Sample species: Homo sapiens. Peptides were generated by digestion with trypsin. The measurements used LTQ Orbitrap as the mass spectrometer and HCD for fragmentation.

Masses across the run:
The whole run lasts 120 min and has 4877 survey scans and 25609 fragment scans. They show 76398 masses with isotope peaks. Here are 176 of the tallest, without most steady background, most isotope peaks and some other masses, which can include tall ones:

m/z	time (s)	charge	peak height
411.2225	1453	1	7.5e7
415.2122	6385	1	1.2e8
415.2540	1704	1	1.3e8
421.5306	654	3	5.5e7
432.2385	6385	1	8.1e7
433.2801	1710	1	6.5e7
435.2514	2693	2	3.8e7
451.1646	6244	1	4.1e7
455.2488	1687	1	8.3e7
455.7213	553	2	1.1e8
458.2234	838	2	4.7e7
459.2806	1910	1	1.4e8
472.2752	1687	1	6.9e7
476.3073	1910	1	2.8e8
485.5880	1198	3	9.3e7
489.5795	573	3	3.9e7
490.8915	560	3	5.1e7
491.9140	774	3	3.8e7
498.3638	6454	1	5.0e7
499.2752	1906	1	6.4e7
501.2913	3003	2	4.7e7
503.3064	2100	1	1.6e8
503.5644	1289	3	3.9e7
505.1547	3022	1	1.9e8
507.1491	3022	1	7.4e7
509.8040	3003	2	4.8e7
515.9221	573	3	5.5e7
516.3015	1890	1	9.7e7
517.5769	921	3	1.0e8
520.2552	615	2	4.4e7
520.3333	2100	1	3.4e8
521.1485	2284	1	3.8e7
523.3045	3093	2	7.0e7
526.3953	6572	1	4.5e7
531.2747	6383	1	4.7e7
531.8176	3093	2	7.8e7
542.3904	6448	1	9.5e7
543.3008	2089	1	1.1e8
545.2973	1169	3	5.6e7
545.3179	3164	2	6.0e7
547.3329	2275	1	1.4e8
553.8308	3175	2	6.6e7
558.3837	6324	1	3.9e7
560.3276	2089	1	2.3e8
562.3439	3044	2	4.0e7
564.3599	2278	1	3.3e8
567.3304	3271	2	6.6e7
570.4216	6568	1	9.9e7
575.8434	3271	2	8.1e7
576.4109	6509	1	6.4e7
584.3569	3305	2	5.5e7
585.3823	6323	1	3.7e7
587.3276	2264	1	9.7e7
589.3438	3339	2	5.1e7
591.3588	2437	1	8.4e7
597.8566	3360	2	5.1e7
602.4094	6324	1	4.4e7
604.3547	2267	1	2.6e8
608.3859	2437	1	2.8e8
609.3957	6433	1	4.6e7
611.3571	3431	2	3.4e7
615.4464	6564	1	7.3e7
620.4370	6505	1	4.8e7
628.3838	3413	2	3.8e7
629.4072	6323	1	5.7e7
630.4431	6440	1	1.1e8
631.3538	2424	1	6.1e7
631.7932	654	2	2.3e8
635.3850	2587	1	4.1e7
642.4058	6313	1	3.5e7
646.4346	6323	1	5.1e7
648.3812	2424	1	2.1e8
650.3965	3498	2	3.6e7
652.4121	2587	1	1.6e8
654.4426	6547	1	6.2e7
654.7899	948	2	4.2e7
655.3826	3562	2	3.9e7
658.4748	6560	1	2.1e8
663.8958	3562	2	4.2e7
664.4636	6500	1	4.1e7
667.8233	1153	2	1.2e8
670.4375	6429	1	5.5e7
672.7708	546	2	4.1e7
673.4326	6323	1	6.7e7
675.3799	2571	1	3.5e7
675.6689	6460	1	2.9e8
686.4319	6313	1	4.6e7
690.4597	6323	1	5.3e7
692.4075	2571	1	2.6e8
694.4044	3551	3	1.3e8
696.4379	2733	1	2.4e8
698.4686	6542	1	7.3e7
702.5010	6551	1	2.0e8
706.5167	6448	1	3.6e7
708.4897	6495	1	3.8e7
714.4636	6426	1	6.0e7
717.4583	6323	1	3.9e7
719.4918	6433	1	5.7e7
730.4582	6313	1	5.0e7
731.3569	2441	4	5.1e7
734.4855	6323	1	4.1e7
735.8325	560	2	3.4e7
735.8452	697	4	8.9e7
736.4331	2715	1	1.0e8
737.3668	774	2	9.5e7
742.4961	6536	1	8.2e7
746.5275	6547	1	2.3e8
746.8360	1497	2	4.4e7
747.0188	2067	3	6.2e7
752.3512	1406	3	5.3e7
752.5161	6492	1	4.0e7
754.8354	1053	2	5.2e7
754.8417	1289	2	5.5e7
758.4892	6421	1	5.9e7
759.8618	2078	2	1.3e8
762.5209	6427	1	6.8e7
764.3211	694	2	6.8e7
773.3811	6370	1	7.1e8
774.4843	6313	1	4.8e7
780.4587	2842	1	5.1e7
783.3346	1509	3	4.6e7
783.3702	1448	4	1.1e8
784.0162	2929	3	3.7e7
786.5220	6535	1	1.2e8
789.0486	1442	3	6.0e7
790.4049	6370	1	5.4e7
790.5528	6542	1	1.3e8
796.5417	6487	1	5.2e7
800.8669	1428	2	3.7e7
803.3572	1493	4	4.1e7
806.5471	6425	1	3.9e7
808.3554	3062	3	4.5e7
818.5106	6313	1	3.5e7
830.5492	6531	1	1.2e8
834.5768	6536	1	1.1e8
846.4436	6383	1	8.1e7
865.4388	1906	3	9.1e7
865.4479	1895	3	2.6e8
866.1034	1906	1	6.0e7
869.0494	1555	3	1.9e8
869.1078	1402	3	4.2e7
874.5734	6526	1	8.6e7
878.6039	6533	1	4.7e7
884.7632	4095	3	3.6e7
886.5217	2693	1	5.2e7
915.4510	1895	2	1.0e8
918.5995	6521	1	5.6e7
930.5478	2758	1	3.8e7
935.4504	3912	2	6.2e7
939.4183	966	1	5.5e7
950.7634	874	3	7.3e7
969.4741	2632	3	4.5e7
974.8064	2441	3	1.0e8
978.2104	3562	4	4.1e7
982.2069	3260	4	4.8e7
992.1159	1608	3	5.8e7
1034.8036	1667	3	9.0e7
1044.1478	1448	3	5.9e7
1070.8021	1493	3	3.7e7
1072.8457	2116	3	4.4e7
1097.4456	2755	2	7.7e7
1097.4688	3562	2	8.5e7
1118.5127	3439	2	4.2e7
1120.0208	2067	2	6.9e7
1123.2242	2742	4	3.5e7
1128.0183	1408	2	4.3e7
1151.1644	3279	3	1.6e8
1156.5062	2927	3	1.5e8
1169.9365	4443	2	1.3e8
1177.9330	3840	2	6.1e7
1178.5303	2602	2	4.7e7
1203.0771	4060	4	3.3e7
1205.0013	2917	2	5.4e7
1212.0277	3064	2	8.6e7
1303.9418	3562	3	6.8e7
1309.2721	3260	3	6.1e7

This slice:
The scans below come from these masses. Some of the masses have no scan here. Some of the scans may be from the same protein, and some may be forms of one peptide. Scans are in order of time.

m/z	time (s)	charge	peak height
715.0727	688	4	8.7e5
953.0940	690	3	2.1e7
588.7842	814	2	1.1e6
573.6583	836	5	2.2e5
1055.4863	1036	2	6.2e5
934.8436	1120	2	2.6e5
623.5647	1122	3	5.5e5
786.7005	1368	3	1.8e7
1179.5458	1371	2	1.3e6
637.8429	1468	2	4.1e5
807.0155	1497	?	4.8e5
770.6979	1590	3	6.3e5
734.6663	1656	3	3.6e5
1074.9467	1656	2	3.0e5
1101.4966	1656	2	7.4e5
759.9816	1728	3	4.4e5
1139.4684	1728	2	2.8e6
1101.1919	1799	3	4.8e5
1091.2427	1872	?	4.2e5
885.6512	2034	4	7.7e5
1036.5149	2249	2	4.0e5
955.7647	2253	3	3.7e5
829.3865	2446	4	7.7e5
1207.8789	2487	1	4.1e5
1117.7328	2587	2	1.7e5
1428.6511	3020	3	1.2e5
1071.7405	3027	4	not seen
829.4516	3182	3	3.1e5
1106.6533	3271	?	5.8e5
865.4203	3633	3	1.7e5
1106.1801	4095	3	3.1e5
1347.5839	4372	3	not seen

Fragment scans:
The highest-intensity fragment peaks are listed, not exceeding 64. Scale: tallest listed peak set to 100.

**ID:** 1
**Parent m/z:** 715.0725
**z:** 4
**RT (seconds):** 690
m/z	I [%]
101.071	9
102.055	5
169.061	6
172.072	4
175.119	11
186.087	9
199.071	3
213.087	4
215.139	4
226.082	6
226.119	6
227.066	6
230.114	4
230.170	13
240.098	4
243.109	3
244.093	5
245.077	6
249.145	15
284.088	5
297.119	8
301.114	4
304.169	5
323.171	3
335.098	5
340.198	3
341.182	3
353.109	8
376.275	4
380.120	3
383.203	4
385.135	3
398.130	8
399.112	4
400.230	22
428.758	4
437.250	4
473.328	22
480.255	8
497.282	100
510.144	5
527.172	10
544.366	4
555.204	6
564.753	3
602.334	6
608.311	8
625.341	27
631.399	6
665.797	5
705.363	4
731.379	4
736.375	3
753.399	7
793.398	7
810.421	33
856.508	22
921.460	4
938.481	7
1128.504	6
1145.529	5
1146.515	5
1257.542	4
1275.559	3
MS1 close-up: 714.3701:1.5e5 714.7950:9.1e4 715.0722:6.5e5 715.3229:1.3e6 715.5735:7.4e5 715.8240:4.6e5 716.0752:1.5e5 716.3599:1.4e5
Best hit: EDGNEEDK[TMT6plex]ENQGDETQGQQPPQR (0.90)
Source protein: Y-box-binding protein 1 (YBX1, P67809)
Peak labels: 101.071 -> Imm-Q, 102.055 -> a(1), 172.072 -> int GN, 175.119 -> y(1), 186.087 -> int QG, 226.082 -> int NE-H2O, 226.119 -> int QP, 227.066 -> b(2)-H2O, 230.114 -> int TQ, 230.170 -> intact tag, 243.109 -> int NQ, 244.093 -> int NE, 245.077 -> b(2), 249.145 -> y(4)(2+), 284.088 -> b(3)-H2O, 301.114 -> int GNE, 323.171 -> int QPP, 383.203 -> y(3)-NH3, 398.130 -> b(4)-H2O, 399.112 -> b(4)-NH3, 400.230 -> y(3), 480.255 -> y(4)-NH3, 497.282 -> y(4), 527.172 -> b(5)-H2O, 564.753 -> b(8)-H2O(2+), 602.334 -> int EDK[TMT6plex], 608.311 -> y(5)-NH3, 625.341 -> y(5), 731.379 -> int EEDK[TMT6plex], 736.375 -> y(6)-NH3, 753.399 -> y(6), 793.398 -> y(7)-NH3, 810.421 -> y(7), 921.460 -> y(8)-NH3, 938.481 -> y(8), 1128.504 -> b(8)-H2O, 1146.515 -> b(8), 1257.542 -> b(9)-H2O, 1275.559 -> b(9)

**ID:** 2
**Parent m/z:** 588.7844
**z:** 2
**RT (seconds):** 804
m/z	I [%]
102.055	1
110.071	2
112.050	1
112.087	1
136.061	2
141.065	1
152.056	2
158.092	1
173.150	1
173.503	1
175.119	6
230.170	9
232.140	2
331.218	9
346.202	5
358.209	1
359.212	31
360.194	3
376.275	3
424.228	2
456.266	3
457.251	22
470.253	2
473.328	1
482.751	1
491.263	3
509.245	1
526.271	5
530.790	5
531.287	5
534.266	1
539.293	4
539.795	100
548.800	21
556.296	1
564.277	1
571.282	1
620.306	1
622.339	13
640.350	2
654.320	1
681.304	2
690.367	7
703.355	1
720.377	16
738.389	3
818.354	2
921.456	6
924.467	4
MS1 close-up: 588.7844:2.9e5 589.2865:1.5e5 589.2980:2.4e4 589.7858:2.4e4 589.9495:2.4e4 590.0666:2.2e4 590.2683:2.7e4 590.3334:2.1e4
Best hit: [TMT6plex]-EPPS[Phospho]PQGR (0.99)
Source protein: MAP kinase-activating death domain protein (MADD, Q8WXG6)
Peak labels: 102.055 -> Imm-E, 112.087 -> Imm-R-NH3, 158.092 -> y(1)-NH3, 175.119 -> y(1), 230.170 -> intact tag, 232.140 -> y(2), 331.218 -> a(1), 359.212 -> b(1), 456.266 -> b(2), 457.251 -> y(4), 526.271 -> y(5)-H3PO4, 539.795 -> precursor-H3PO4(2+), 622.339 -> b(4)-H3PO4, 720.377 -> y(7)-H3PO4, 818.354 -> y(7)

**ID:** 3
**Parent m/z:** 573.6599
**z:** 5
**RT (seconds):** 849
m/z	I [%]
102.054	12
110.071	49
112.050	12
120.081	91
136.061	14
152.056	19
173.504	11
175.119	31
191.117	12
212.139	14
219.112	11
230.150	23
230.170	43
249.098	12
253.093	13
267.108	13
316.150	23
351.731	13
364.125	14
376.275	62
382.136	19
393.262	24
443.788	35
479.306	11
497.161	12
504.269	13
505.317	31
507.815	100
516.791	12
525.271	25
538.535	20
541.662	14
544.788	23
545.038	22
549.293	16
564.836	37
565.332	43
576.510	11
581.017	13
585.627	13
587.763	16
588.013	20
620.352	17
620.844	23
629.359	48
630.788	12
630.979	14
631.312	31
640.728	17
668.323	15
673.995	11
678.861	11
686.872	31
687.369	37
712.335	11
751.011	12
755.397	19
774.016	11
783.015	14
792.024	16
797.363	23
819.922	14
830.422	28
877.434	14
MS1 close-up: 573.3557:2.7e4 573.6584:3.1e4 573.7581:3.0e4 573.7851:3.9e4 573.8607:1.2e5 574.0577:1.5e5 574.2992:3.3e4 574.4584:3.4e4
Best hit: [TMT6plex]-FAS[Phospho]DDEHDEHDENGATGPVK[TMT6plex]R (0.90)
Source protein: Lupus La protein (SSB, P05455)
Peak labels: 102.054 -> Imm-E, 110.071 -> Imm-H, 120.081 -> Imm-F, 175.119 -> y(1), 230.170 -> intact tag, 364.125 -> int DEH-H2O, 382.136 -> int DEH, 393.262 -> y(5)(2+), 443.788 -> y(6)(2+), 479.306 -> y(7)(2+), 497.161 -> int DDEH, 507.815 -> y(8)(2+), 564.836 -> y(9)(2+), 565.332 -> y(9)(2+)+i, 620.352 -> y(10)-H2O(2+), 620.844 -> y(10)-NH3(2+), 629.359 -> y(10)(2+), 630.979 -> y(15)(3+), 631.312 -> y(15)(3+)+i, 673.995 -> y(16)(3+), 686.872 -> y(11)(2+), 687.369 -> y(11)(2+)+i, 712.335 -> y(17)(3+), 755.397 -> y(12)(2+), 819.922 -> y(13)(2+), 877.434 -> y(14)(2+)

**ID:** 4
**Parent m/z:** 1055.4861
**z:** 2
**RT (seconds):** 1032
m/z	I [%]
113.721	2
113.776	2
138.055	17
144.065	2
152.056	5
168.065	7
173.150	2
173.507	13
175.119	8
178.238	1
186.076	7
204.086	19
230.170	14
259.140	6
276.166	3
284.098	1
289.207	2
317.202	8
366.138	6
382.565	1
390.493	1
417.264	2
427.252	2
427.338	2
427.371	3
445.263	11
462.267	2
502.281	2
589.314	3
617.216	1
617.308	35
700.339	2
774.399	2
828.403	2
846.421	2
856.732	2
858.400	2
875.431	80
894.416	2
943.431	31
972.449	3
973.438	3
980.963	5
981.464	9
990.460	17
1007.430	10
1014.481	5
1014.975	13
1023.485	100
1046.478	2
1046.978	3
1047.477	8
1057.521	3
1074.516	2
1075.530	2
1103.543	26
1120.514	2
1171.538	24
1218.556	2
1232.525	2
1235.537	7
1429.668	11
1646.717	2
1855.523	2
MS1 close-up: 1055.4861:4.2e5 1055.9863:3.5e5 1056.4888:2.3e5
Best hit: [TMT6plex]-SQGDM[Oxidation]QDLN[Deamidated]GNNQSVTR (0.99)
Source protein: Signal transducer and activator of transcription 3 (STAT3, P40763)
Peak labels: 175.119 -> y(1), 230.170 -> intact tag, 259.140 -> y(2)-NH3, 276.166 -> y(2), 289.207 -> a(1), 317.202 -> b(1), 417.264 -> a(2), 427.252 -> b(2)-H2O, 445.263 -> b(2), 462.267 -> y(4), 502.281 -> b(3), 589.314 -> a(4), 617.308 -> b(4), 828.403 -> b(6)-CH4SO, 858.400 -> y(8)-NH3, 875.431 -> y(8), 943.431 -> b(7)-CH4SO, 972.449 -> y(9)-H2O, 973.438 -> y(9)-NH3, 990.460 -> y(9), 1007.430 -> b(7), 1023.485 -> precursor-CH4SO(2+), 1046.478 -> precursor-H2O(2+), 1046.978 -> precursor-NH3(2+), 1103.543 -> y(10), 1120.514 -> b(8), 1171.538 -> b(9)-CH4SO, 1235.537 -> b(9), 1429.668 -> y(13)-CH4SO

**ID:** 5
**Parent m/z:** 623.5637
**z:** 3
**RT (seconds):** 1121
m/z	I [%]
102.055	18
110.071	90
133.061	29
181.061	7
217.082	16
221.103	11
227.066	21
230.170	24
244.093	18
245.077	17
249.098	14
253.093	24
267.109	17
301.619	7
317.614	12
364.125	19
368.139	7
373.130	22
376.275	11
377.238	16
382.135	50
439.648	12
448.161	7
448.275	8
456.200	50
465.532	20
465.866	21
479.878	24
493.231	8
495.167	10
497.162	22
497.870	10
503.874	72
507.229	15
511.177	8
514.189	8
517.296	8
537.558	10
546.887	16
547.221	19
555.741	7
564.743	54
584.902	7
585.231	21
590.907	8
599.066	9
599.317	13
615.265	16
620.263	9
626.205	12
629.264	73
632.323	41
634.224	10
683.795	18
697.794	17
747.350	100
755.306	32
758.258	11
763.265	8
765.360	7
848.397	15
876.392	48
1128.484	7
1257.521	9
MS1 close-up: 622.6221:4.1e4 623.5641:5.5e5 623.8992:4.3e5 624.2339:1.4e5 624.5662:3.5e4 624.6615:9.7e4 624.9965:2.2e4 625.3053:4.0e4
Best hit: [TMT6plex]-FAS[Phospho]DDEHDEHDEN (0.99)
Source protein: Lupus La protein (SSB, P05455)
Peak labels: 102.055 -> Imm-E, 110.071 -> Imm-H, 133.061 -> y(1), 230.170 -> intact tag, 244.093 -> y(2)-H2O, 245.077 -> y(2)-NH3, 249.098 -> int EH-H2O, 253.093 -> int HD, 267.109 -> int EH, 364.125 -> int DEH-H2O, 377.238 -> b(1), 382.135 -> int DEH, 439.648 -> y(7)-NH3(2+), 448.161 -> y(7)(2+), 448.275 -> b(2), 497.162 -> y(4)-NH3, 507.229 -> b(7)-H3PO4(2+), 511.177 -> int EHDE, 514.189 -> y(4), 517.296 -> b(3)-H3PO4, 564.743 -> b(8)-H3PO4(2+), 590.907 -> precursor-H3PO4(3+), 626.205 -> y(5)-NH3, 629.264 -> b(9)-H3PO4(2+), 632.323 -> b(4)-H3PO4, 697.794 -> b(10)-H3PO4(2+), 747.350 -> b(5)-H3PO4, 755.306 -> b(11)-H3PO4(2+), 758.258 -> y(6), 876.392 -> b(6)-H3PO4, 1128.484 -> b(8)-H3PO4, 1257.521 -> b(9)-H3PO4

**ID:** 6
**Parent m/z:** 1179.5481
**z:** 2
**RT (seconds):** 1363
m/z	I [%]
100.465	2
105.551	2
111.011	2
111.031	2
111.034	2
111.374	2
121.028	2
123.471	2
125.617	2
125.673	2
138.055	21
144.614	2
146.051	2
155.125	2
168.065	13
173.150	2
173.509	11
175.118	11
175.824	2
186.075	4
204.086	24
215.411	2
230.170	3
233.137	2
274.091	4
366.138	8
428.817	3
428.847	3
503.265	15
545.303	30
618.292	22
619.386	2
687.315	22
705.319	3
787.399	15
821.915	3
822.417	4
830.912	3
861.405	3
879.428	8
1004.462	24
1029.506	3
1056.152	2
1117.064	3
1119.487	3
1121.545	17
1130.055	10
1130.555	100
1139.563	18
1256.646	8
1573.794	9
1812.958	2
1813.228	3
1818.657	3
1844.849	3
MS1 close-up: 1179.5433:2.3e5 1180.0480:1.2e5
Best hit: [TMT6plex]-GTDDS[Phospho]PK[TMT6plex]DSQEDLQER (0.90)
Source protein: Transcription elongation factor A protein-like 3 (TCEAL3, Q969E4) (or a close relative)
Peak labels: 175.118 -> y(1), 230.170 -> intact tag, 503.265 -> b(3), 545.303 -> y(4), 618.292 -> b(4), 687.315 -> b(5)-H3PO4, 787.399 -> y(11)(2+), 821.915 -> y(12)-H3PO4(2+), 822.417 -> y(12)-H3PO4(2+)+i, 879.428 -> y(13)-H3PO4(2+), 1004.462 -> y(8), 1119.487 -> y(9), 1130.555 -> precursor-H3PO4(2+), 1256.646 -> b(8)-H3PO4, 1573.794 -> y(11)

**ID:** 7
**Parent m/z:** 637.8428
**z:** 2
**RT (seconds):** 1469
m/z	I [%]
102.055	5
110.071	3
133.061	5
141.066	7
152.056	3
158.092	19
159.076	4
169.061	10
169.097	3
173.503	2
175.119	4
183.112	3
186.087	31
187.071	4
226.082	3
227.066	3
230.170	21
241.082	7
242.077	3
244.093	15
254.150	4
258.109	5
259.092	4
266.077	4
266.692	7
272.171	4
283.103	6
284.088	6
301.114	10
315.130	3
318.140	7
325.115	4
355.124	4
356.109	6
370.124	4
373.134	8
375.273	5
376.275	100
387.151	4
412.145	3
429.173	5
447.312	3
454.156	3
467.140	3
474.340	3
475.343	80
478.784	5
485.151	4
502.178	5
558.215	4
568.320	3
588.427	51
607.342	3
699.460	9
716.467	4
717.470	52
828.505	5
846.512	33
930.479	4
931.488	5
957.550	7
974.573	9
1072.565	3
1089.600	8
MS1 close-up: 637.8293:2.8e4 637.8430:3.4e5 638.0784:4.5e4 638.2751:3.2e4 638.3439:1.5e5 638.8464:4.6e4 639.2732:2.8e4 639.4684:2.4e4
Best hit: NADQEELVK[TMT6plex] (0.99)
Source protein: Collagen alpha-3(VI) chain (COL6A3, P12111)
Peak labels: 102.055 -> Imm-E, 158.092 -> a(2), 159.076 -> int AD-CO, 169.061 -> b(2)-NH3, 186.087 -> b(2), 187.071 -> int AD, 230.170 -> intact tag, 241.082 -> int EE-H2O, 244.093 -> int DQ, 258.109 -> int QE, 259.092 -> int EE, 283.103 -> b(3)-H2O, 284.088 -> b(3)-NH3, 301.114 -> b(3), 315.130 -> int ADQ, 355.124 -> int DQE-H2O, 373.134 -> int DQE, 376.275 -> y(1), 387.151 -> int QEE, 412.145 -> b(4)-NH3, 429.173 -> b(4), 475.343 -> y(2), 478.784 -> y(6)-H2O(2+), 502.178 -> int DQEE, 558.215 -> b(5), 588.427 -> y(3), 699.460 -> y(4)-H2O, 717.470 -> y(4), 828.505 -> y(5)-H2O, 846.512 -> y(5), 957.550 -> y(6)-NH3, 974.573 -> y(6), 1072.565 -> y(7)-NH3, 1089.600 -> y(7)

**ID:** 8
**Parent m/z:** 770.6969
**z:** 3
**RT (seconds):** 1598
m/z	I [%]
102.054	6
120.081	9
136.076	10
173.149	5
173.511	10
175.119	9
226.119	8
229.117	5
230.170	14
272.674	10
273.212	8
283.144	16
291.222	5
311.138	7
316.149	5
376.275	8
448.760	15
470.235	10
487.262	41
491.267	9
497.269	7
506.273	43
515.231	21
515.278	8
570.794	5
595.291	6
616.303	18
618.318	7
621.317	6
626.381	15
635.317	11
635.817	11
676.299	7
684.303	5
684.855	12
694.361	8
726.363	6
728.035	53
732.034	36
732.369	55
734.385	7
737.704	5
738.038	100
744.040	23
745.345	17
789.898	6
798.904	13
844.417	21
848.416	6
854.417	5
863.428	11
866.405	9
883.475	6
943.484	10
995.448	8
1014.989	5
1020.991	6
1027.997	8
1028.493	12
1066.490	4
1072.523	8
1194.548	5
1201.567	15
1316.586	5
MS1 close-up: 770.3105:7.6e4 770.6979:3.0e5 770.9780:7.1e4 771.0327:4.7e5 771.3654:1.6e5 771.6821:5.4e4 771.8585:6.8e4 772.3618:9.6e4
Best hit: [TMT6plex]-ASRVPSS[Phospho]DEEVVEEPQSR (0.75); or [TMT6plex]-ASRVPS[Phospho]SDEEVVEEPQSR (0.20)
Source protein: 182 kDa tankyrase-1-binding protein (TNKS1BP1, Q9C0C2)
Peak labels, assuming the first: 102.054 -> Imm-E, 175.119 -> y(1), 226.119 -> int PQ, 229.117 -> int EV, 230.170 -> intact tag, 272.674 -> b(3)(2+), 273.212 -> a(1), 448.760 -> b(7)-H3PO4(2+), 470.235 -> y(4)-NH3, 487.262 -> y(4), 506.273 -> b(8)-H3PO4(2+), 570.794 -> b(9)-H3PO4(2+), 616.303 -> y(5), 626.381 -> b(4)-NH3, 635.317 -> b(10)-H3PO4(2+), 635.817 -> b(10)-H3PO4(2+)+i, 684.303 -> b(10)(2+), 684.855 -> b(11)-H3PO4(2+), 734.385 -> b(12)-H3PO4(2+), 738.038 -> precursor-H3PO4(3+), 745.345 -> y(6), 798.904 -> b(13)-H3PO4(2+), 844.417 -> y(7), 863.428 -> b(14)-H3PO4(2+), 943.484 -> y(8), 1072.523 -> y(9), 1201.567 -> y(10), 1316.586 -> y(11)

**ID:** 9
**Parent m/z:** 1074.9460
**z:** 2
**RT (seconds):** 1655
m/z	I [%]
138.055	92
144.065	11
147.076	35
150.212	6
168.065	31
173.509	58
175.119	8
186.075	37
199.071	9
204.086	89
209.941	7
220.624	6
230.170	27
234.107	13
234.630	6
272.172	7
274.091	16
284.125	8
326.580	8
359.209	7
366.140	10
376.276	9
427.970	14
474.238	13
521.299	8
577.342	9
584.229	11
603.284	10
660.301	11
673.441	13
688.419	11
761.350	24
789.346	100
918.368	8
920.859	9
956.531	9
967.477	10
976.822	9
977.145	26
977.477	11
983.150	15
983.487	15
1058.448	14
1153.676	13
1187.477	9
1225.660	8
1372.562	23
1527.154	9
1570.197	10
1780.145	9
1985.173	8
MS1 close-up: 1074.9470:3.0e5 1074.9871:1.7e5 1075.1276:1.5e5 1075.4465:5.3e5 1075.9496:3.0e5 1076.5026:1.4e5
Best hit: [TMT6plex]-EDEGEPGDEGQLEDEGSQ (0.99)
Source protein: Transcription elongation factor A protein-like 3 (TCEAL3, Q969E4)
Peak labels: 147.076 -> y(1), 230.170 -> intact tag, 234.107 -> y(2), 284.125 -> int GEP, 359.209 -> b(1), 474.238 -> b(2), 584.229 -> int PGDEGQ, 603.284 -> b(3), 660.301 -> b(4), 761.350 -> a(5), 789.346 -> b(5), 1058.448 -> b(8), 1187.477 -> b(9), 1372.562 -> b(11)

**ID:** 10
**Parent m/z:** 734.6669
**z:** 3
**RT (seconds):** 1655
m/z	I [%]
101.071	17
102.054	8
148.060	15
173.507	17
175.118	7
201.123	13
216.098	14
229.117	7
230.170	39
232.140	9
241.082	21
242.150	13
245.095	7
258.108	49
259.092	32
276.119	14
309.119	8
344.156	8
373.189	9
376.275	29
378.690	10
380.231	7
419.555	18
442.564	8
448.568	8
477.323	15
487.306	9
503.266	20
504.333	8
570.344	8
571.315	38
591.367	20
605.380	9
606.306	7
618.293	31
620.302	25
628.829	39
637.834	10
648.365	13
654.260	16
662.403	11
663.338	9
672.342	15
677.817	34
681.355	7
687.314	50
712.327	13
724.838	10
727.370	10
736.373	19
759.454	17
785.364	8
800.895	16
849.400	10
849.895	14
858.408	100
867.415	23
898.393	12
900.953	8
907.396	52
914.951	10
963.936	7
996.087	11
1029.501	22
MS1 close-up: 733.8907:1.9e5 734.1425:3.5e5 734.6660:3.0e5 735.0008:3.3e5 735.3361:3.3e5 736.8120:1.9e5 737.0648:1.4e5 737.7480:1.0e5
Best hit: [TMT6plex]-GTDDS[Phospho]PK[TMT6plex]DSQEDLQE (0.99)
Source protein: Transcription elongation factor A protein-like 3 (TCEAL3, Q969E4) (or a close relative)
Peak labels: 101.071 -> Imm-Q, 102.054 -> Imm-E, 148.060 -> y(1), 201.123 -> int DL-CO, 216.098 -> int SQ, 229.117 -> int DL, 230.170 -> intact tag, 242.150 -> int LQ, 258.108 -> y(2)-H2O, 259.092 -> y(2)-NH3, 276.119 -> y(2), 503.266 -> b(3), 570.344 -> int PK[TMT6plex]D, 571.315 -> b(7)-H3PO4(2+), 618.293 -> b(4), 620.302 -> b(7)(2+), 628.829 -> b(8)-H3PO4(2+), 672.342 -> b(9)-H3PO4(2+), 677.817 -> b(8)(2+), 687.314 -> b(5)-H3PO4, 712.327 -> b(9)-H2O(2+), 736.373 -> b(10)-H3PO4(2+), 785.364 -> b(10)(2+), 800.895 -> b(11)-H3PO4(2+), 858.408 -> b(12)-H3PO4(2+), 898.393 -> b(12)-H2O(2+), 907.396 -> b(12)(2+), 914.951 -> b(13)-H3PO4(2+), 963.936 -> b(13)(2+)

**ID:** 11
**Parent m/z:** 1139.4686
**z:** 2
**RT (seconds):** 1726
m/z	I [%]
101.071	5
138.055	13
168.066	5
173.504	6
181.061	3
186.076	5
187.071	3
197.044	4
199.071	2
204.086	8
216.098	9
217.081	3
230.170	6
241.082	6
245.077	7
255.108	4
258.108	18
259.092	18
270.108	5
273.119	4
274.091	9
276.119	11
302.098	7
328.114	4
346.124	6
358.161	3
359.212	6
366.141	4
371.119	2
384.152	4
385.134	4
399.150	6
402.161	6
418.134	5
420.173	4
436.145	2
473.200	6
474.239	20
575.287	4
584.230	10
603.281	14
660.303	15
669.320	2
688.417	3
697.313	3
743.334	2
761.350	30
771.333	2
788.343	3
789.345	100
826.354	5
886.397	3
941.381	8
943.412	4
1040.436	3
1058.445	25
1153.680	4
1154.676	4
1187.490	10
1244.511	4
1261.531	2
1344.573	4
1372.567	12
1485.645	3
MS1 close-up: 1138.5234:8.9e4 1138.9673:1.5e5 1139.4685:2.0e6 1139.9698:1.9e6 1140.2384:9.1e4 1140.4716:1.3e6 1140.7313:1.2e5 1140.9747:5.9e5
Against scan 9, this peptide measures about 129.05 Da heavier. Shared peaks include that scan's b(1), b(2), b(3), b(4), b(5), b(8), b(9) and b(11). Moved by the same mass: that scan's y(1) to 276.119 (y(2) here).
Best hit: [TMT6plex]-EDEGEPGDEGQLEDEGSQE (0.99)
Source protein: Transcription elongation factor A protein-like 3 (TCEAL3, Q969E4)
Peak labels: 101.071 -> Imm-Q, 187.071 -> int EG, 216.098 -> int SQ, 217.081 -> int DE-CO, 230.170 -> intact tag, 245.077 -> int DE, 255.108 -> int GSQ-H2O, 258.108 -> y(2)-H2O, 259.092 -> y(2)-NH3, 270.108 -> int PGD, 273.119 -> int GSQ, 276.119 -> y(2), 302.098 -> int DEG, 346.124 -> y(3)-NH3, 358.161 -> int LED, 359.212 -> b(1), 399.150 -> int EPGD, 402.161 -> y(4)-H2O, 420.173 -> y(4), 474.239 -> b(2), 575.287 -> a(3), 584.230 -> int PGDEGQ, 603.281 -> b(3), 660.303 -> b(4), 761.350 -> a(5), 771.333 -> b(5)-H2O, 789.345 -> b(5), 886.397 -> b(6), 943.412 -> b(7), 1040.436 -> b(8)-H2O, 1058.445 -> b(8), 1187.490 -> b(9), 1244.511 -> b(10), 1344.573 -> a(11), 1372.567 -> b(11), 1485.645 -> b(12)

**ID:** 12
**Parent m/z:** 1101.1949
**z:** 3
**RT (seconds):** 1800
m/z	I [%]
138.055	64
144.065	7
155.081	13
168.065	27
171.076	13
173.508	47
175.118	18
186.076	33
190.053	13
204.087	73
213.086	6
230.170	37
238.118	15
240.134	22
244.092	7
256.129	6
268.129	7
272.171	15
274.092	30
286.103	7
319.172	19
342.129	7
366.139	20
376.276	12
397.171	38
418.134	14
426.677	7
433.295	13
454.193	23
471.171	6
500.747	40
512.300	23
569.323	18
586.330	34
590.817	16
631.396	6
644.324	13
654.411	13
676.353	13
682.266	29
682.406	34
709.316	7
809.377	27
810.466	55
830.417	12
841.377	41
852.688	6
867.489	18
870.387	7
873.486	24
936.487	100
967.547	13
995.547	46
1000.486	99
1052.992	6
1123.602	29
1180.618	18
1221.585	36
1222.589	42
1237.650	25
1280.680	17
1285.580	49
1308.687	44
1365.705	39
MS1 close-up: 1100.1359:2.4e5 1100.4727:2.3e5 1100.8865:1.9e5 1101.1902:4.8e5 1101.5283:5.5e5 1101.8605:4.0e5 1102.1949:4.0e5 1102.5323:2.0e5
Best hit: [TMT6plex]-GPQGLQGQQGGAGPTGPP[Oxidation]GEP[Oxidation]GDP[Oxidation]GPM[Oxidation]GPIGSR (0.50); or [TMT6plex]-GPQGLQGQQGGAGPTGPP[Oxidation]GEP[Oxidation]GDP[Oxidation]GP[Oxidation]MGPIGSR (0.15); or something unlisted (0.35)
Source protein: Collagen alpha-2(V) chain (COL5A2, P05997), if the peptide is right
Peak labels, assuming the first: 155.081 -> int GP, 171.076 -> int P[Oxidation]G, 175.118 -> y(1), 230.170 -> intact tag, 238.118 -> int GPT-H2O, 256.129 -> int GPT, 268.129 -> int GPP[Oxidation], 286.103 -> int P[Oxidation]GD, 319.172 -> y(3), 397.171 -> int PP[Oxidation]GE, 500.747 -> y(10)(2+), 512.300 -> b(3), 569.323 -> b(4), 586.330 -> y(6), 654.411 -> a(5), 682.406 -> b(5), 809.377 -> y(17)-CH4SO(2+), 810.466 -> b(6), 830.417 -> y(8), 841.377 -> y(17)(2+), 867.489 -> b(7), 936.487 -> y(10)-CH4SO, 967.547 -> a(8), 995.547 -> b(8), 1000.486 -> y(10), 1123.602 -> b(9), 1180.618 -> b(10), 1221.585 -> y(13)-CH4SO, 1222.589 -> y(13)-CH4SO+i, 1237.650 -> b(11), 1280.680 -> a(12), 1285.580 -> y(13), 1308.687 -> b(12), 1365.705 -> b(13)

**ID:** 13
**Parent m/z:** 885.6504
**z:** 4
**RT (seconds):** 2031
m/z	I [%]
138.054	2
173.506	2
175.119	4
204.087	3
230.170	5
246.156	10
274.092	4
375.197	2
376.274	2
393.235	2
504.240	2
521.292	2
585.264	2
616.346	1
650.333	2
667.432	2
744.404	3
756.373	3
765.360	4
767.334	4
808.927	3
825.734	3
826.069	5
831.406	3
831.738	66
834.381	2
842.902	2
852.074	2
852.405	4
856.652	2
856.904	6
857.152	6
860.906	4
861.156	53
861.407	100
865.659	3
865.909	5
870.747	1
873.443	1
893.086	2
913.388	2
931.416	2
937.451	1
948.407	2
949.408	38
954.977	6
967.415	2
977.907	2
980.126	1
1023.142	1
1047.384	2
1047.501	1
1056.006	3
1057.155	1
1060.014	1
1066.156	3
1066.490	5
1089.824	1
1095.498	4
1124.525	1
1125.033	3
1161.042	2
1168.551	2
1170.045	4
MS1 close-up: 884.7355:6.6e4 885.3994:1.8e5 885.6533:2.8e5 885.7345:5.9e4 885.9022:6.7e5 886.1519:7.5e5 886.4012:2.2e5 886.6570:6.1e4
Best hit: [TMT6plex]-YQEDS[Phospho]DPERSDYEEQQLQK[TMT6plex]EEEAR (0.85); or [TMT6plex]-YQEDSDPERS[Phospho]DYEEQQLQK[TMT6plex]EEEAR (0.10)
Source protein: RNA demethylase ALKBH5 (ALKBH5, Q6P6C2)
Peak labels, assuming the first: 175.119 -> y(1), 230.170 -> intact tag, 246.156 -> y(2), 375.197 -> y(3), 393.235 -> b(1), 504.240 -> y(4), 521.292 -> b(2), 585.264 -> int PERSD, 616.346 -> y(8)(2+), 650.333 -> b(3), 744.404 -> y(10)(2+), 756.373 -> y(16)(3+), 765.360 -> b(4), 767.334 -> b(11)-H3PO4(2+), 808.927 -> y(11)(2+), 831.738 -> y(18)(3+), 834.381 -> b(5)-H3PO4, 861.156 -> precursor-H3PO4(4+), 861.407 -> precursor-H3PO4(4+)+i, 873.443 -> y(12)(2+), 913.388 -> b(13)-H3PO4(2+), 949.408 -> b(6)-H3PO4, 954.977 -> y(13)(2+), 977.907 -> b(14)-H3PO4(2+), 1047.384 -> b(6), 1047.501 -> y(15)-NH3(2+), 1056.006 -> y(15)(2+)

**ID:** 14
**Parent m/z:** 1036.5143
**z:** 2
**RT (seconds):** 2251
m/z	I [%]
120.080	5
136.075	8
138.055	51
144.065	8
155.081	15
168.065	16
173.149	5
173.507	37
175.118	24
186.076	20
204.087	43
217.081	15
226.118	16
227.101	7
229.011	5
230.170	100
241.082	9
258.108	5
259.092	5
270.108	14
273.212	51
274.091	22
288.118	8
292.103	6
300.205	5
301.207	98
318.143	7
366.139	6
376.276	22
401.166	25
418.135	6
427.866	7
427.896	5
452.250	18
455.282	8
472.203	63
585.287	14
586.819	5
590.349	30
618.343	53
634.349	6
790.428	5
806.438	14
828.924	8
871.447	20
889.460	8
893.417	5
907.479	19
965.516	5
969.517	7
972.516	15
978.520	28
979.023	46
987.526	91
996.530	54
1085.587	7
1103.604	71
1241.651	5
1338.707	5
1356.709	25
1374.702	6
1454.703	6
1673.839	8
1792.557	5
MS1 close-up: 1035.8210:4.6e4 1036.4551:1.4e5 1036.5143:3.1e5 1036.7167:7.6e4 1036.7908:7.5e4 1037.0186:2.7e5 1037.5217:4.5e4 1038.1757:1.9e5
Best hit: [TMT6plex]-APGYPSS[Phospho]PVTTASGTTLR (0.90); or [TMT6plex]-APGYPS[Phospho]SPVTTASGTTLR (0.10)
Source protein: Chromodomain-helicase-DNA-binding protein 8 (CHD8, Q9HCK8)
Peak labels, assuming the first: 136.075 -> Imm-Y, 175.118 -> y(1), 230.170 -> intact tag, 273.212 -> a(1), 301.207 -> b(1), 318.143 -> int PGY, 455.282 -> b(3), 586.819 -> y(12)-H3PO4(2+), 590.349 -> a(4), 618.343 -> b(4), 634.349 -> y(6), 806.438 -> y(8), 871.447 -> b(7)-H3PO4, 889.460 -> y(9)-H2O, 907.479 -> y(9), 987.526 -> precursor-H3PO4(2+), 1085.587 -> y(11)-H2O, 1103.604 -> y(11), 1356.709 -> y(14)-H3PO4, 1454.703 -> y(14), 1673.839 -> y(17)-H3PO4

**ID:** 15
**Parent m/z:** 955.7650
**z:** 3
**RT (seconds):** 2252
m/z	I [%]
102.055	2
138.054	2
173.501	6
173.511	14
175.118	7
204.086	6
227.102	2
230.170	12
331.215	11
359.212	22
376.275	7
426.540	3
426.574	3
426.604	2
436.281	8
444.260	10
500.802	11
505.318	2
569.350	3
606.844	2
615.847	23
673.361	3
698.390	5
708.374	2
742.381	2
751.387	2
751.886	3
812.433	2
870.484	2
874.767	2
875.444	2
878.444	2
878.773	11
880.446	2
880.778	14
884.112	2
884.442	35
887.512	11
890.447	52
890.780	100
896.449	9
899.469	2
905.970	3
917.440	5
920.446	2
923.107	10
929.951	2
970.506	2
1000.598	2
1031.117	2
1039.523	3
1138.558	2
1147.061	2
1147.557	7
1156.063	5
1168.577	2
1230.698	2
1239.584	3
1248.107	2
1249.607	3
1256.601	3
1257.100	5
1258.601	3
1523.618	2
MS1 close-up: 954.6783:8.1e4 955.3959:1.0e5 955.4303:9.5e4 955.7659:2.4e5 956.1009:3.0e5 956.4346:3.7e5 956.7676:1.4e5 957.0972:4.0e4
Best hit: [TMT6plex]-EPLENSAS[Phospho]ES[Phospho]SDTELPEK[TMT6plex]ER (0.50); or [TMT6plex]-EPLENSAS[Phospho]ESS[Phospho]DTELPEK[TMT6plex]ER (0.45)
Source protein: Pituitary homeobox 1 (PITX1, P78337)
Peak labels, assuming the first: 102.055 -> Imm-E, 175.118 -> y(1), 230.170 -> intact tag, 331.215 -> y(3)(2+), 359.212 -> b(1), 444.260 -> y(5)(2+), 500.802 -> y(6)(2+), 569.350 -> b(3), 606.844 -> y(8)-H2O(2+), 615.847 -> y(8)(2+), 673.361 -> y(9)(2+), 698.390 -> b(4), 751.387 -> y(11)-H3PO4(2+), 751.886 -> y(11)-H3PO4(2+)+i, 812.433 -> b(5), 870.484 -> y(5)-NH3, 887.512 -> y(5), 899.469 -> b(6), 923.107 -> precursor-H3PO4(3+), 970.506 -> b(7), 1000.598 -> y(6), 1039.523 -> b(8)-H3PO4, 1168.577 -> b(9)-H3PO4, 1230.698 -> y(8)

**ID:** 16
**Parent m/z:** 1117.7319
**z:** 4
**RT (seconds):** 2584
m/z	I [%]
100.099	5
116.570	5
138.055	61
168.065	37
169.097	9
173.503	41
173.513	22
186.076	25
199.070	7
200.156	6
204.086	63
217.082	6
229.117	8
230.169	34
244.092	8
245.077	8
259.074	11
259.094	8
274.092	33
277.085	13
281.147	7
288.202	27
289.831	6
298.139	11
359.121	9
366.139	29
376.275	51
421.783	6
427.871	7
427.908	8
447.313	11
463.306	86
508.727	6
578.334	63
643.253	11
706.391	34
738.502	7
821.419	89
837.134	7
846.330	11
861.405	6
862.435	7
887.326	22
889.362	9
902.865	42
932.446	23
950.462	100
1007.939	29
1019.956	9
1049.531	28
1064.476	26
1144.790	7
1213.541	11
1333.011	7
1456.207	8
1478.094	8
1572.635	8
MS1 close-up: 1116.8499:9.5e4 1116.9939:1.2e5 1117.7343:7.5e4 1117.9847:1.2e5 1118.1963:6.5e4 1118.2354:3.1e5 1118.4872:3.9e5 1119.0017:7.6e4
Best hit: [Acetyl]-AGEGDQQDAAHNM[Oxidation]GNHLPLLPAESEEEDEM[Oxidation]EVEDQDSK[TMT6plex] (0.90)
Source protein: Protein cereblon (CRBN, Q96SW2)
Peak labels: 169.097 -> int PA, 199.070 -> int ES-H2O, 217.082 -> int ES, 229.117 -> int EV, 230.169 -> intact tag, 244.092 -> int DQ, 245.077 -> int ED, 259.074 -> int EM[Oxidation]-H2O, 259.094 -> int EE, 277.085 -> int EM[Oxidation], 298.139 -> int PAE, 359.121 -> int DQD, 376.275 -> y(1), 463.306 -> y(2), 578.334 -> y(3), 643.253 -> int PAESEE, 706.391 -> y(4), 821.419 -> y(5), 846.330 -> b(16)(2+), 902.865 -> b(17)(2+), 932.446 -> y(6)-H2O, 950.462 -> y(6), 1007.939 -> b(19)(2+), 1049.531 -> y(7), 1064.476 -> b(20)(2+)

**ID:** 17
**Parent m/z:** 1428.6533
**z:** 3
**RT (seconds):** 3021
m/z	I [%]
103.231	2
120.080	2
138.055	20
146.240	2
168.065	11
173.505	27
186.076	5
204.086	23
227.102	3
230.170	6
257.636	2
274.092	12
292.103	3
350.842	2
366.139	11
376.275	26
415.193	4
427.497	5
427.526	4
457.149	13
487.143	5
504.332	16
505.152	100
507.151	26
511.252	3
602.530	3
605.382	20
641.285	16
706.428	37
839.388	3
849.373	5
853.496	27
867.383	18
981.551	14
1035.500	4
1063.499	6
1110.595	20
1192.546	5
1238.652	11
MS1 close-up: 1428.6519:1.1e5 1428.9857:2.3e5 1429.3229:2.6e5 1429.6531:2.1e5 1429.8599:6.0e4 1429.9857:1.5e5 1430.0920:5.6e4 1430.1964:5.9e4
Best hit: EREPEPEPVEANSEESDSVFSENTEDLQEQFTTQK[TMT6plex] (0.90)
Source protein: Transport and Golgi organization protein 1 homolog (MIA3, Q5JRA6)
Peak labels: 120.080 -> Imm-F, 227.102 -> int EP, 230.170 -> intact tag, 376.275 -> y(1), 415.193 -> b(3), 504.332 -> y(2), 511.252 -> int PVEAN, 605.382 -> y(3), 641.285 -> b(5), 706.428 -> y(4), 839.388 -> a(7), 849.373 -> b(7)-H2O, 853.496 -> y(5), 867.383 -> b(7), 981.551 -> y(6), 1063.499 -> b(9), 1110.595 -> y(7), 1192.546 -> b(10), 1238.652 -> y(8)

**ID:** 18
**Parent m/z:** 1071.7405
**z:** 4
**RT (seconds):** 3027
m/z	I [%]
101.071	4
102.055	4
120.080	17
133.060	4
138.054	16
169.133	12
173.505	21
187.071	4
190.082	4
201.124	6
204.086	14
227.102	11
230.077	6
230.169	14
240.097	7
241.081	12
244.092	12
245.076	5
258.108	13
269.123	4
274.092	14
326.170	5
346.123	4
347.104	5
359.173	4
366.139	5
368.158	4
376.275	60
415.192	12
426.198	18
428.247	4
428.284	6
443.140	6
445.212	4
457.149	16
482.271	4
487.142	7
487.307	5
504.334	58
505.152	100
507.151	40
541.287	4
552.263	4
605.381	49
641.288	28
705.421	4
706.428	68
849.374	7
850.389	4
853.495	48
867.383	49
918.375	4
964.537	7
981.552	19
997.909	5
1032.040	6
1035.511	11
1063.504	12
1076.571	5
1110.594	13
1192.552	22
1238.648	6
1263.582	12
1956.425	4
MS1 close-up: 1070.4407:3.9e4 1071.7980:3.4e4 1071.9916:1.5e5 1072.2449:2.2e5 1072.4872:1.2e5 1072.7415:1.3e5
Same neutral mass as scan 17, in a different charge state and at about the same time. Recurring here: that scan's y(1), y(2), y(3), y(4), y(5), y(6), y(7) and y(8).
Best hit: EREPEPEPVEANSEESDSVFSENTEDLQEQFTTQK[TMT6plex] (0.90)
Source protein: Transport and Golgi organization protein 1 homolog (MIA3, Q5JRA6)
Peak labels: 101.071 -> Imm-Q, 102.055 -> a(1), 120.080 -> Imm-F, 227.102 -> int EP, 230.169 -> intact tag, 240.097 -> int QE-H2O, 244.092 -> int EN, 245.076 -> int ED, 258.108 -> int QE, 269.123 -> b(2)-NH3, 326.170 -> int EPV, 346.123 -> int SEE, 376.275 -> y(1), 415.192 -> b(3), 482.271 -> y(6)-H2O(2+), 487.307 -> y(2)-NH3, 504.334 -> y(2), 552.263 -> int PEPVE, 605.381 -> y(3), 641.288 -> b(5), 706.428 -> y(4), 849.374 -> b(7)-H2O, 853.495 -> y(5), 867.383 -> b(7), 981.552 -> y(6), 997.909 -> b(18)-NH3(2+), 1035.511 -> a(9), 1063.504 -> b(9), 1110.594 -> y(7), 1192.552 -> b(10), 1238.648 -> y(8), 1263.582 -> b(11)

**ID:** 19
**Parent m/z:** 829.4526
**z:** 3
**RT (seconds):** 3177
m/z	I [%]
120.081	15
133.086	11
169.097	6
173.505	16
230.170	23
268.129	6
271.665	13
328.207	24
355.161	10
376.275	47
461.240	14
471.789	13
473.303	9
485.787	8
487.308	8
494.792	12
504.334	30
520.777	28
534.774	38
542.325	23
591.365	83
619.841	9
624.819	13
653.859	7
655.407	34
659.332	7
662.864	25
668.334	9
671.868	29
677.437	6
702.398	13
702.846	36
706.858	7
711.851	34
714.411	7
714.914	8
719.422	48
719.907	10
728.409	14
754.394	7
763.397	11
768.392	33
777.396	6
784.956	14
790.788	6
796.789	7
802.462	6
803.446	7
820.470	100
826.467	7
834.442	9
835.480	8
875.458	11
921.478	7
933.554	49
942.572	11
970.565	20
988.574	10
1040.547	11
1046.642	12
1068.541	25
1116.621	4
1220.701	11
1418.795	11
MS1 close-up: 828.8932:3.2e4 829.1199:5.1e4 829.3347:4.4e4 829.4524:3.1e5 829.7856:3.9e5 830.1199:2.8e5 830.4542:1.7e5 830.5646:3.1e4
Best hit: [TMT6plex]-SRS[Phospho]LPAFPTSSLLTQSQK[TMT6plex] (0.95)
Source protein: Lysosomal-trafficking regulator (LYST, Q99698)
Peak labels: 120.081 -> Imm-F, 169.097 -> int PA, 230.170 -> intact tag, 271.665 -> b(3)-H3PO4(2+), 328.207 -> b(4)-H3PO4(2+), 376.275 -> y(1), 461.240 -> b(6)(2+), 473.303 -> b(2), 485.787 -> b(7)-H3PO4(2+), 487.308 -> y(2)-NH3, 504.334 -> y(2), 534.774 -> b(7)(2+), 542.325 -> b(3)-H3PO4, 591.365 -> y(3), 624.819 -> b(9)-H2O(2+), 655.407 -> b(4)-H3PO4, 668.334 -> b(10)-H2O(2+), 671.868 -> b(11)-H3PO4(2+), 702.398 -> y(4)-NH3, 711.851 -> b(11)-H2O(2+), 719.422 -> y(4), 728.409 -> b(12)-H3PO4(2+), 768.392 -> b(12)-H2O(2+), 777.396 -> b(12)(2+), 784.956 -> b(13)-H3PO4(2+), 796.789 -> precursor-H3PO4(3+), 802.462 -> y(5)-H2O, 803.446 -> y(5)-NH3, 820.470 -> y(5), 835.480 -> b(14)-H3PO4(2+), 875.458 -> b(14)-H2O(2+), 921.478 -> b(6), 933.554 -> y(6), 970.565 -> b(7)-H3PO4, 1040.547 -> a(7), 1046.642 -> y(7), 1068.541 -> b(7), 1220.701 -> y(9), 1418.795 -> y(11)

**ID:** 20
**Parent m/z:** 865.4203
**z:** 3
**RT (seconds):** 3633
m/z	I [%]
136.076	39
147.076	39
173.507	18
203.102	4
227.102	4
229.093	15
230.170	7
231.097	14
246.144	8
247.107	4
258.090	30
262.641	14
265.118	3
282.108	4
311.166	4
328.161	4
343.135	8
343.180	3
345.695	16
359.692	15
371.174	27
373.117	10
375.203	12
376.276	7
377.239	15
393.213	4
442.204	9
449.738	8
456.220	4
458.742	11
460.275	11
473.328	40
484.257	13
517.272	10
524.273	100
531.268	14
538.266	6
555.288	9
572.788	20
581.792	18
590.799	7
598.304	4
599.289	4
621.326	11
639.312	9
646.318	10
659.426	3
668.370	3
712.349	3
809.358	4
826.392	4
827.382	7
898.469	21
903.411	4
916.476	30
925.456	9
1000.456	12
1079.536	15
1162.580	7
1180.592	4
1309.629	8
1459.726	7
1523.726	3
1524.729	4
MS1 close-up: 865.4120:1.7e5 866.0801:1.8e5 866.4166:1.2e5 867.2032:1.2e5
Best hit: [TMT6plex]-FM[Oxidation]PPPTYTEVDPC[Carbamidomethyl]ILNNNVQ (0.99)
Source protein: Thioredoxin-interacting protein (TXNIP, Q9H3M7)
Peak labels: 136.076 -> Imm-Y, 147.076 -> y(1), 230.170 -> intact tag, 246.144 -> y(2), 328.161 -> int NNV, 343.135 -> int NNN, 371.174 -> int PC[Carbamidomethyl]I, 373.117 -> int DPC[Carbamidomethyl], 377.239 -> b(1), 393.213 -> int PPPT, 442.204 -> int NNNV, 456.220 -> y(4)-H2O, 460.275 -> b(2)-CH4SO, 484.257 -> int PC[Carbamidomethyl]IL, 524.273 -> b(2), 598.304 -> int PC[Carbamidomethyl]ILN, 621.326 -> b(3), 898.469 -> b(6)-H2O, 916.476 -> b(6), 1079.536 -> b(7), 1162.580 -> b(8)-H2O, 1180.592 -> b(8), 1309.629 -> b(9), 1459.726 -> b(11)-CH4SO, 1523.726 -> b(11), 1524.729 -> b(11)+i

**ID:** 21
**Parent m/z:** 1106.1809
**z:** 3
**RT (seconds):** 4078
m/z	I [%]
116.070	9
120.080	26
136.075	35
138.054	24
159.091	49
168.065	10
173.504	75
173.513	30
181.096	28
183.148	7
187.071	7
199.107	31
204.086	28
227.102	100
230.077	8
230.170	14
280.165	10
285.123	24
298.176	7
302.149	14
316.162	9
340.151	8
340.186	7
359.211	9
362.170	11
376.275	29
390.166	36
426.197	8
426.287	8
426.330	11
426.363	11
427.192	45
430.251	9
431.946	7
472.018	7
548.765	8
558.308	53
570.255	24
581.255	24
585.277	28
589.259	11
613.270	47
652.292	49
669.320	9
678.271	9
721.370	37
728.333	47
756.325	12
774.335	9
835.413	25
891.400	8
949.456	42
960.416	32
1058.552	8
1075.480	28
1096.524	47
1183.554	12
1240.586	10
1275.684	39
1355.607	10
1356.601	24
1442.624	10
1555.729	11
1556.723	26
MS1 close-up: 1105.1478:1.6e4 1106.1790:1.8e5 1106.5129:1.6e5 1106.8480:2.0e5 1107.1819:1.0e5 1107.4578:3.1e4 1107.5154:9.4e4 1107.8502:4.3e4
Best hit: [TMT6plex]-EAQYNNFSGN[Deamidated]SLPEYPTVPSYPGSGQWP (0.98)
Source protein: Secretory carrier-associated membrane protein 4 (SCAMP4, Q969E2)
Peak labels: 116.070 -> y(1), 120.080 -> Imm-F, 136.075 -> Imm-Y, 159.091 -> Imm-W, 230.170 -> intact tag, 280.165 -> int SLP-H2O, 298.176 -> int SLP, 302.149 -> y(2), 340.186 -> int LPE, 359.211 -> b(1), 362.170 -> int YPT, 390.166 -> int PEY, 427.192 -> int PGSGQ, 430.251 -> b(2), 558.308 -> b(3), 589.259 -> int PSYPGS, 613.270 -> y(6)-H2O, 721.370 -> b(4), 728.333 -> y(7), 835.413 -> b(5), 891.400 -> y(8), 949.456 -> b(6), 960.416 -> y(9)-H2O, 1075.480 -> y(10), 1096.524 -> b(7), 1183.554 -> b(8), 1240.586 -> b(9), 1355.607 -> b(10), 1442.624 -> b(11), 1555.729 -> b(12)

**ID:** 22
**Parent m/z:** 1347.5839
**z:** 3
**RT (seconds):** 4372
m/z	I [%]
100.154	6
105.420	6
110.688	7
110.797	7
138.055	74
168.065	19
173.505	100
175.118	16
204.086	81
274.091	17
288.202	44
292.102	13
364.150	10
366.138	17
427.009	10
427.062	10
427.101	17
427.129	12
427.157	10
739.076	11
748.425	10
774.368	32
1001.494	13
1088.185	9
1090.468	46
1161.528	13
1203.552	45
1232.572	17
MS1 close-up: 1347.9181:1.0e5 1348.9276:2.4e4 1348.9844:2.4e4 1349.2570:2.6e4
Best hit: [TMT6plex]-TQEDEEEISTS[Phospho]PGVSEFVSDAFDAC[Carbamidomethyl]NLNQEDLR (0.55); or [TMT6plex]-TQEDEEEISTSPGVSEFVS[Phospho]DAFDAC[Carbamidomethyl]NLNQEDLR (0.10); or [TMT6plex]-TQEDEEEISTSPGVS[Phospho]EFVSDAFDAC[Carbamidomethyl]NLNQEDLR (0.10); or [TMT6plex]-TQEDEEEIST[Phospho]SPGVSEFVSDAFDAC[Carbamidomethyl]NLNQEDLR (0.05); or something unlisted (0.20)
Source protein: Synapse-associated protein 1 (SYAP1, Q96A49)
Peak labels, assuming the first: 175.118 -> y(1), 288.202 -> y(2), 364.150 -> int SEF, 774.368 -> y(6), 1001.494 -> y(8), 1090.468 -> b(7), 1161.528 -> y(9), 1203.552 -> b(8), 1232.572 -> y(10)

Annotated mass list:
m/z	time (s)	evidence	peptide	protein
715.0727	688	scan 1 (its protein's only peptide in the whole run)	EDGNEEDK[TMT6plex]ENQGDETQGQQPPQR	YBX1 (rests on one peptide)
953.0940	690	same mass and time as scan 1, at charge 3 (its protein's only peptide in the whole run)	EDGNEEDK[TMT6plex]ENQGDETQGQQPPQR	YBX1 (rests on one peptide)
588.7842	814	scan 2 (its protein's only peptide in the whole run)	[TMT6plex]-EPPS[Phospho]PQGR	MADD (rests on one peptide)
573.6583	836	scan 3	[TMT6plex]-FAS[Phospho]DDEHDEHDENGATGPVK[TMT6plex]R	SSB
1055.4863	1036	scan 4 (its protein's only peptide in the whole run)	[TMT6plex]-SQGDM[Oxidation]QDLN[Deamidated]GNNQSVTR	STAT3 (rests on one peptide)
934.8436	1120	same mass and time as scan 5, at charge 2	[TMT6plex]-FAS[Phospho]DDEHDEHDEN	SSB
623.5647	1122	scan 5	[TMT6plex]-FAS[Phospho]DDEHDEHDEN	SSB
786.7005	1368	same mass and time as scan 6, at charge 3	[TMT6plex]-GTDDS[Phospho]PK[TMT6plex]DSQEDLQER	TCEAL3 (or a close relative)
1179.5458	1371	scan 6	[TMT6plex]-GTDDS[Phospho]PK[TMT6plex]DSQEDLQER	TCEAL3 (or a close relative)
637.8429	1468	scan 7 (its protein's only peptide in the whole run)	NADQEELVK[TMT6plex]	COL6A3 (rests on one peptide)
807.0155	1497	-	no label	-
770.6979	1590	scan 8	[TMT6plex]-ASRVPSS[Phospho]DEEVVEEPQSR (site uncertain)	TNKS1BP1
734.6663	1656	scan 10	[TMT6plex]-GTDDS[Phospho]PK[TMT6plex]DSQEDLQE	TCEAL3 (or a close relative)
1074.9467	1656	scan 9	[TMT6plex]-EDEGEPGDEGQLEDEGSQ	TCEAL3
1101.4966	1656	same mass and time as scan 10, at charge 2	[TMT6plex]-GTDDS[Phospho]PK[TMT6plex]DSQEDLQE	TCEAL3 (or a close relative)
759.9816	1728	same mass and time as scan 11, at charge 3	[TMT6plex]-EDEGEPGDEGQLEDEGSQE	TCEAL3
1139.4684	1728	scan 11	[TMT6plex]-EDEGEPGDEGQLEDEGSQE	TCEAL3
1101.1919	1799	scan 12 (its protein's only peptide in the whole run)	[TMT6plex]-GPQGLQGQQGGAGPTGPP[Oxidation]GEP[Oxidation]GDP[Oxidation]GPM[Oxidation]GPIGSR (only a guess)	COL5A2, if the peptide is right (rests on one peptide)
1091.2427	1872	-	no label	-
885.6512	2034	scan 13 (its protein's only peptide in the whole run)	[TMT6plex]-YQEDS[Phospho]DPERSDYEEQQLQK[TMT6plex]EEEAR (site uncertain)	ALKBH5 (rests on one peptide)
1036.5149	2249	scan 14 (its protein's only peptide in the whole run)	[TMT6plex]-APGYPSS[Phospho]PVTTASGTTLR (site uncertain)	CHD8 (rests on one peptide)
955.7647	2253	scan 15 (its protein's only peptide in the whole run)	[TMT6plex]-EPLENSAS[Phospho]ES[Phospho]SDTELPEK[TMT6plex]ER (site uncertain)	PITX1 (rests on one peptide)
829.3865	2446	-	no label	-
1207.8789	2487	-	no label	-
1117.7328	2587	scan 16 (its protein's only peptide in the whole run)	[Acetyl]-AGEGDQQDAAHNM[Oxidation]GNHLPLLPAESEEEDEM[Oxidation]EVEDQDSK[TMT6plex]	CRBN (rests on one peptide)
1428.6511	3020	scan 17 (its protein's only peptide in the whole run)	EREPEPEPVEANSEESDSVFSENTEDLQEQFTTQK[TMT6plex]	MIA3 (rests on one peptide)
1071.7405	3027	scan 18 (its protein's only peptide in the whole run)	EREPEPEPVEANSEESDSVFSENTEDLQEQFTTQK[TMT6plex]	MIA3 (rests on one peptide)
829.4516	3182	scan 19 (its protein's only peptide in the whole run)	[TMT6plex]-SRS[Phospho]LPAFPTSSLLTQSQK[TMT6plex]	LYST (rests on one peptide)
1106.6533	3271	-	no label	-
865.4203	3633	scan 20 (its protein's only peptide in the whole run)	[TMT6plex]-FM[Oxidation]PPPTYTEVDPC[Carbamidomethyl]ILNNNVQ	TXNIP (rests on one peptide)
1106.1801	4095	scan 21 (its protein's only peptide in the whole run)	[TMT6plex]-EAQYNNFSGN[Deamidated]SLPEYPTVPSYPGSGQWP	SCAMP4 (rests on one peptide)
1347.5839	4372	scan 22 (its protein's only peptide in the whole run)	[TMT6plex]-TQEDEEEISTS[Phospho]PGVSEFVSDAFDAC[Carbamidomethyl]NLNQEDLR (site uncertain)	SYAP1 (rests on one peptide)

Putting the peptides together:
- Scans 3 and 5: 2 peptides of Lupus La protein (SSB, P05455). These scans cover residues 364-384 of its 408 residues.
- Scans 6, 9, 10 and 11: 4 peptides of Transcription elongation factor A protein-like 3 (TCEAL3, Q969E4). These scans cover residues 49-67 and 117-132 of its 200 residues. 2 of the peptides could also come from a close relative.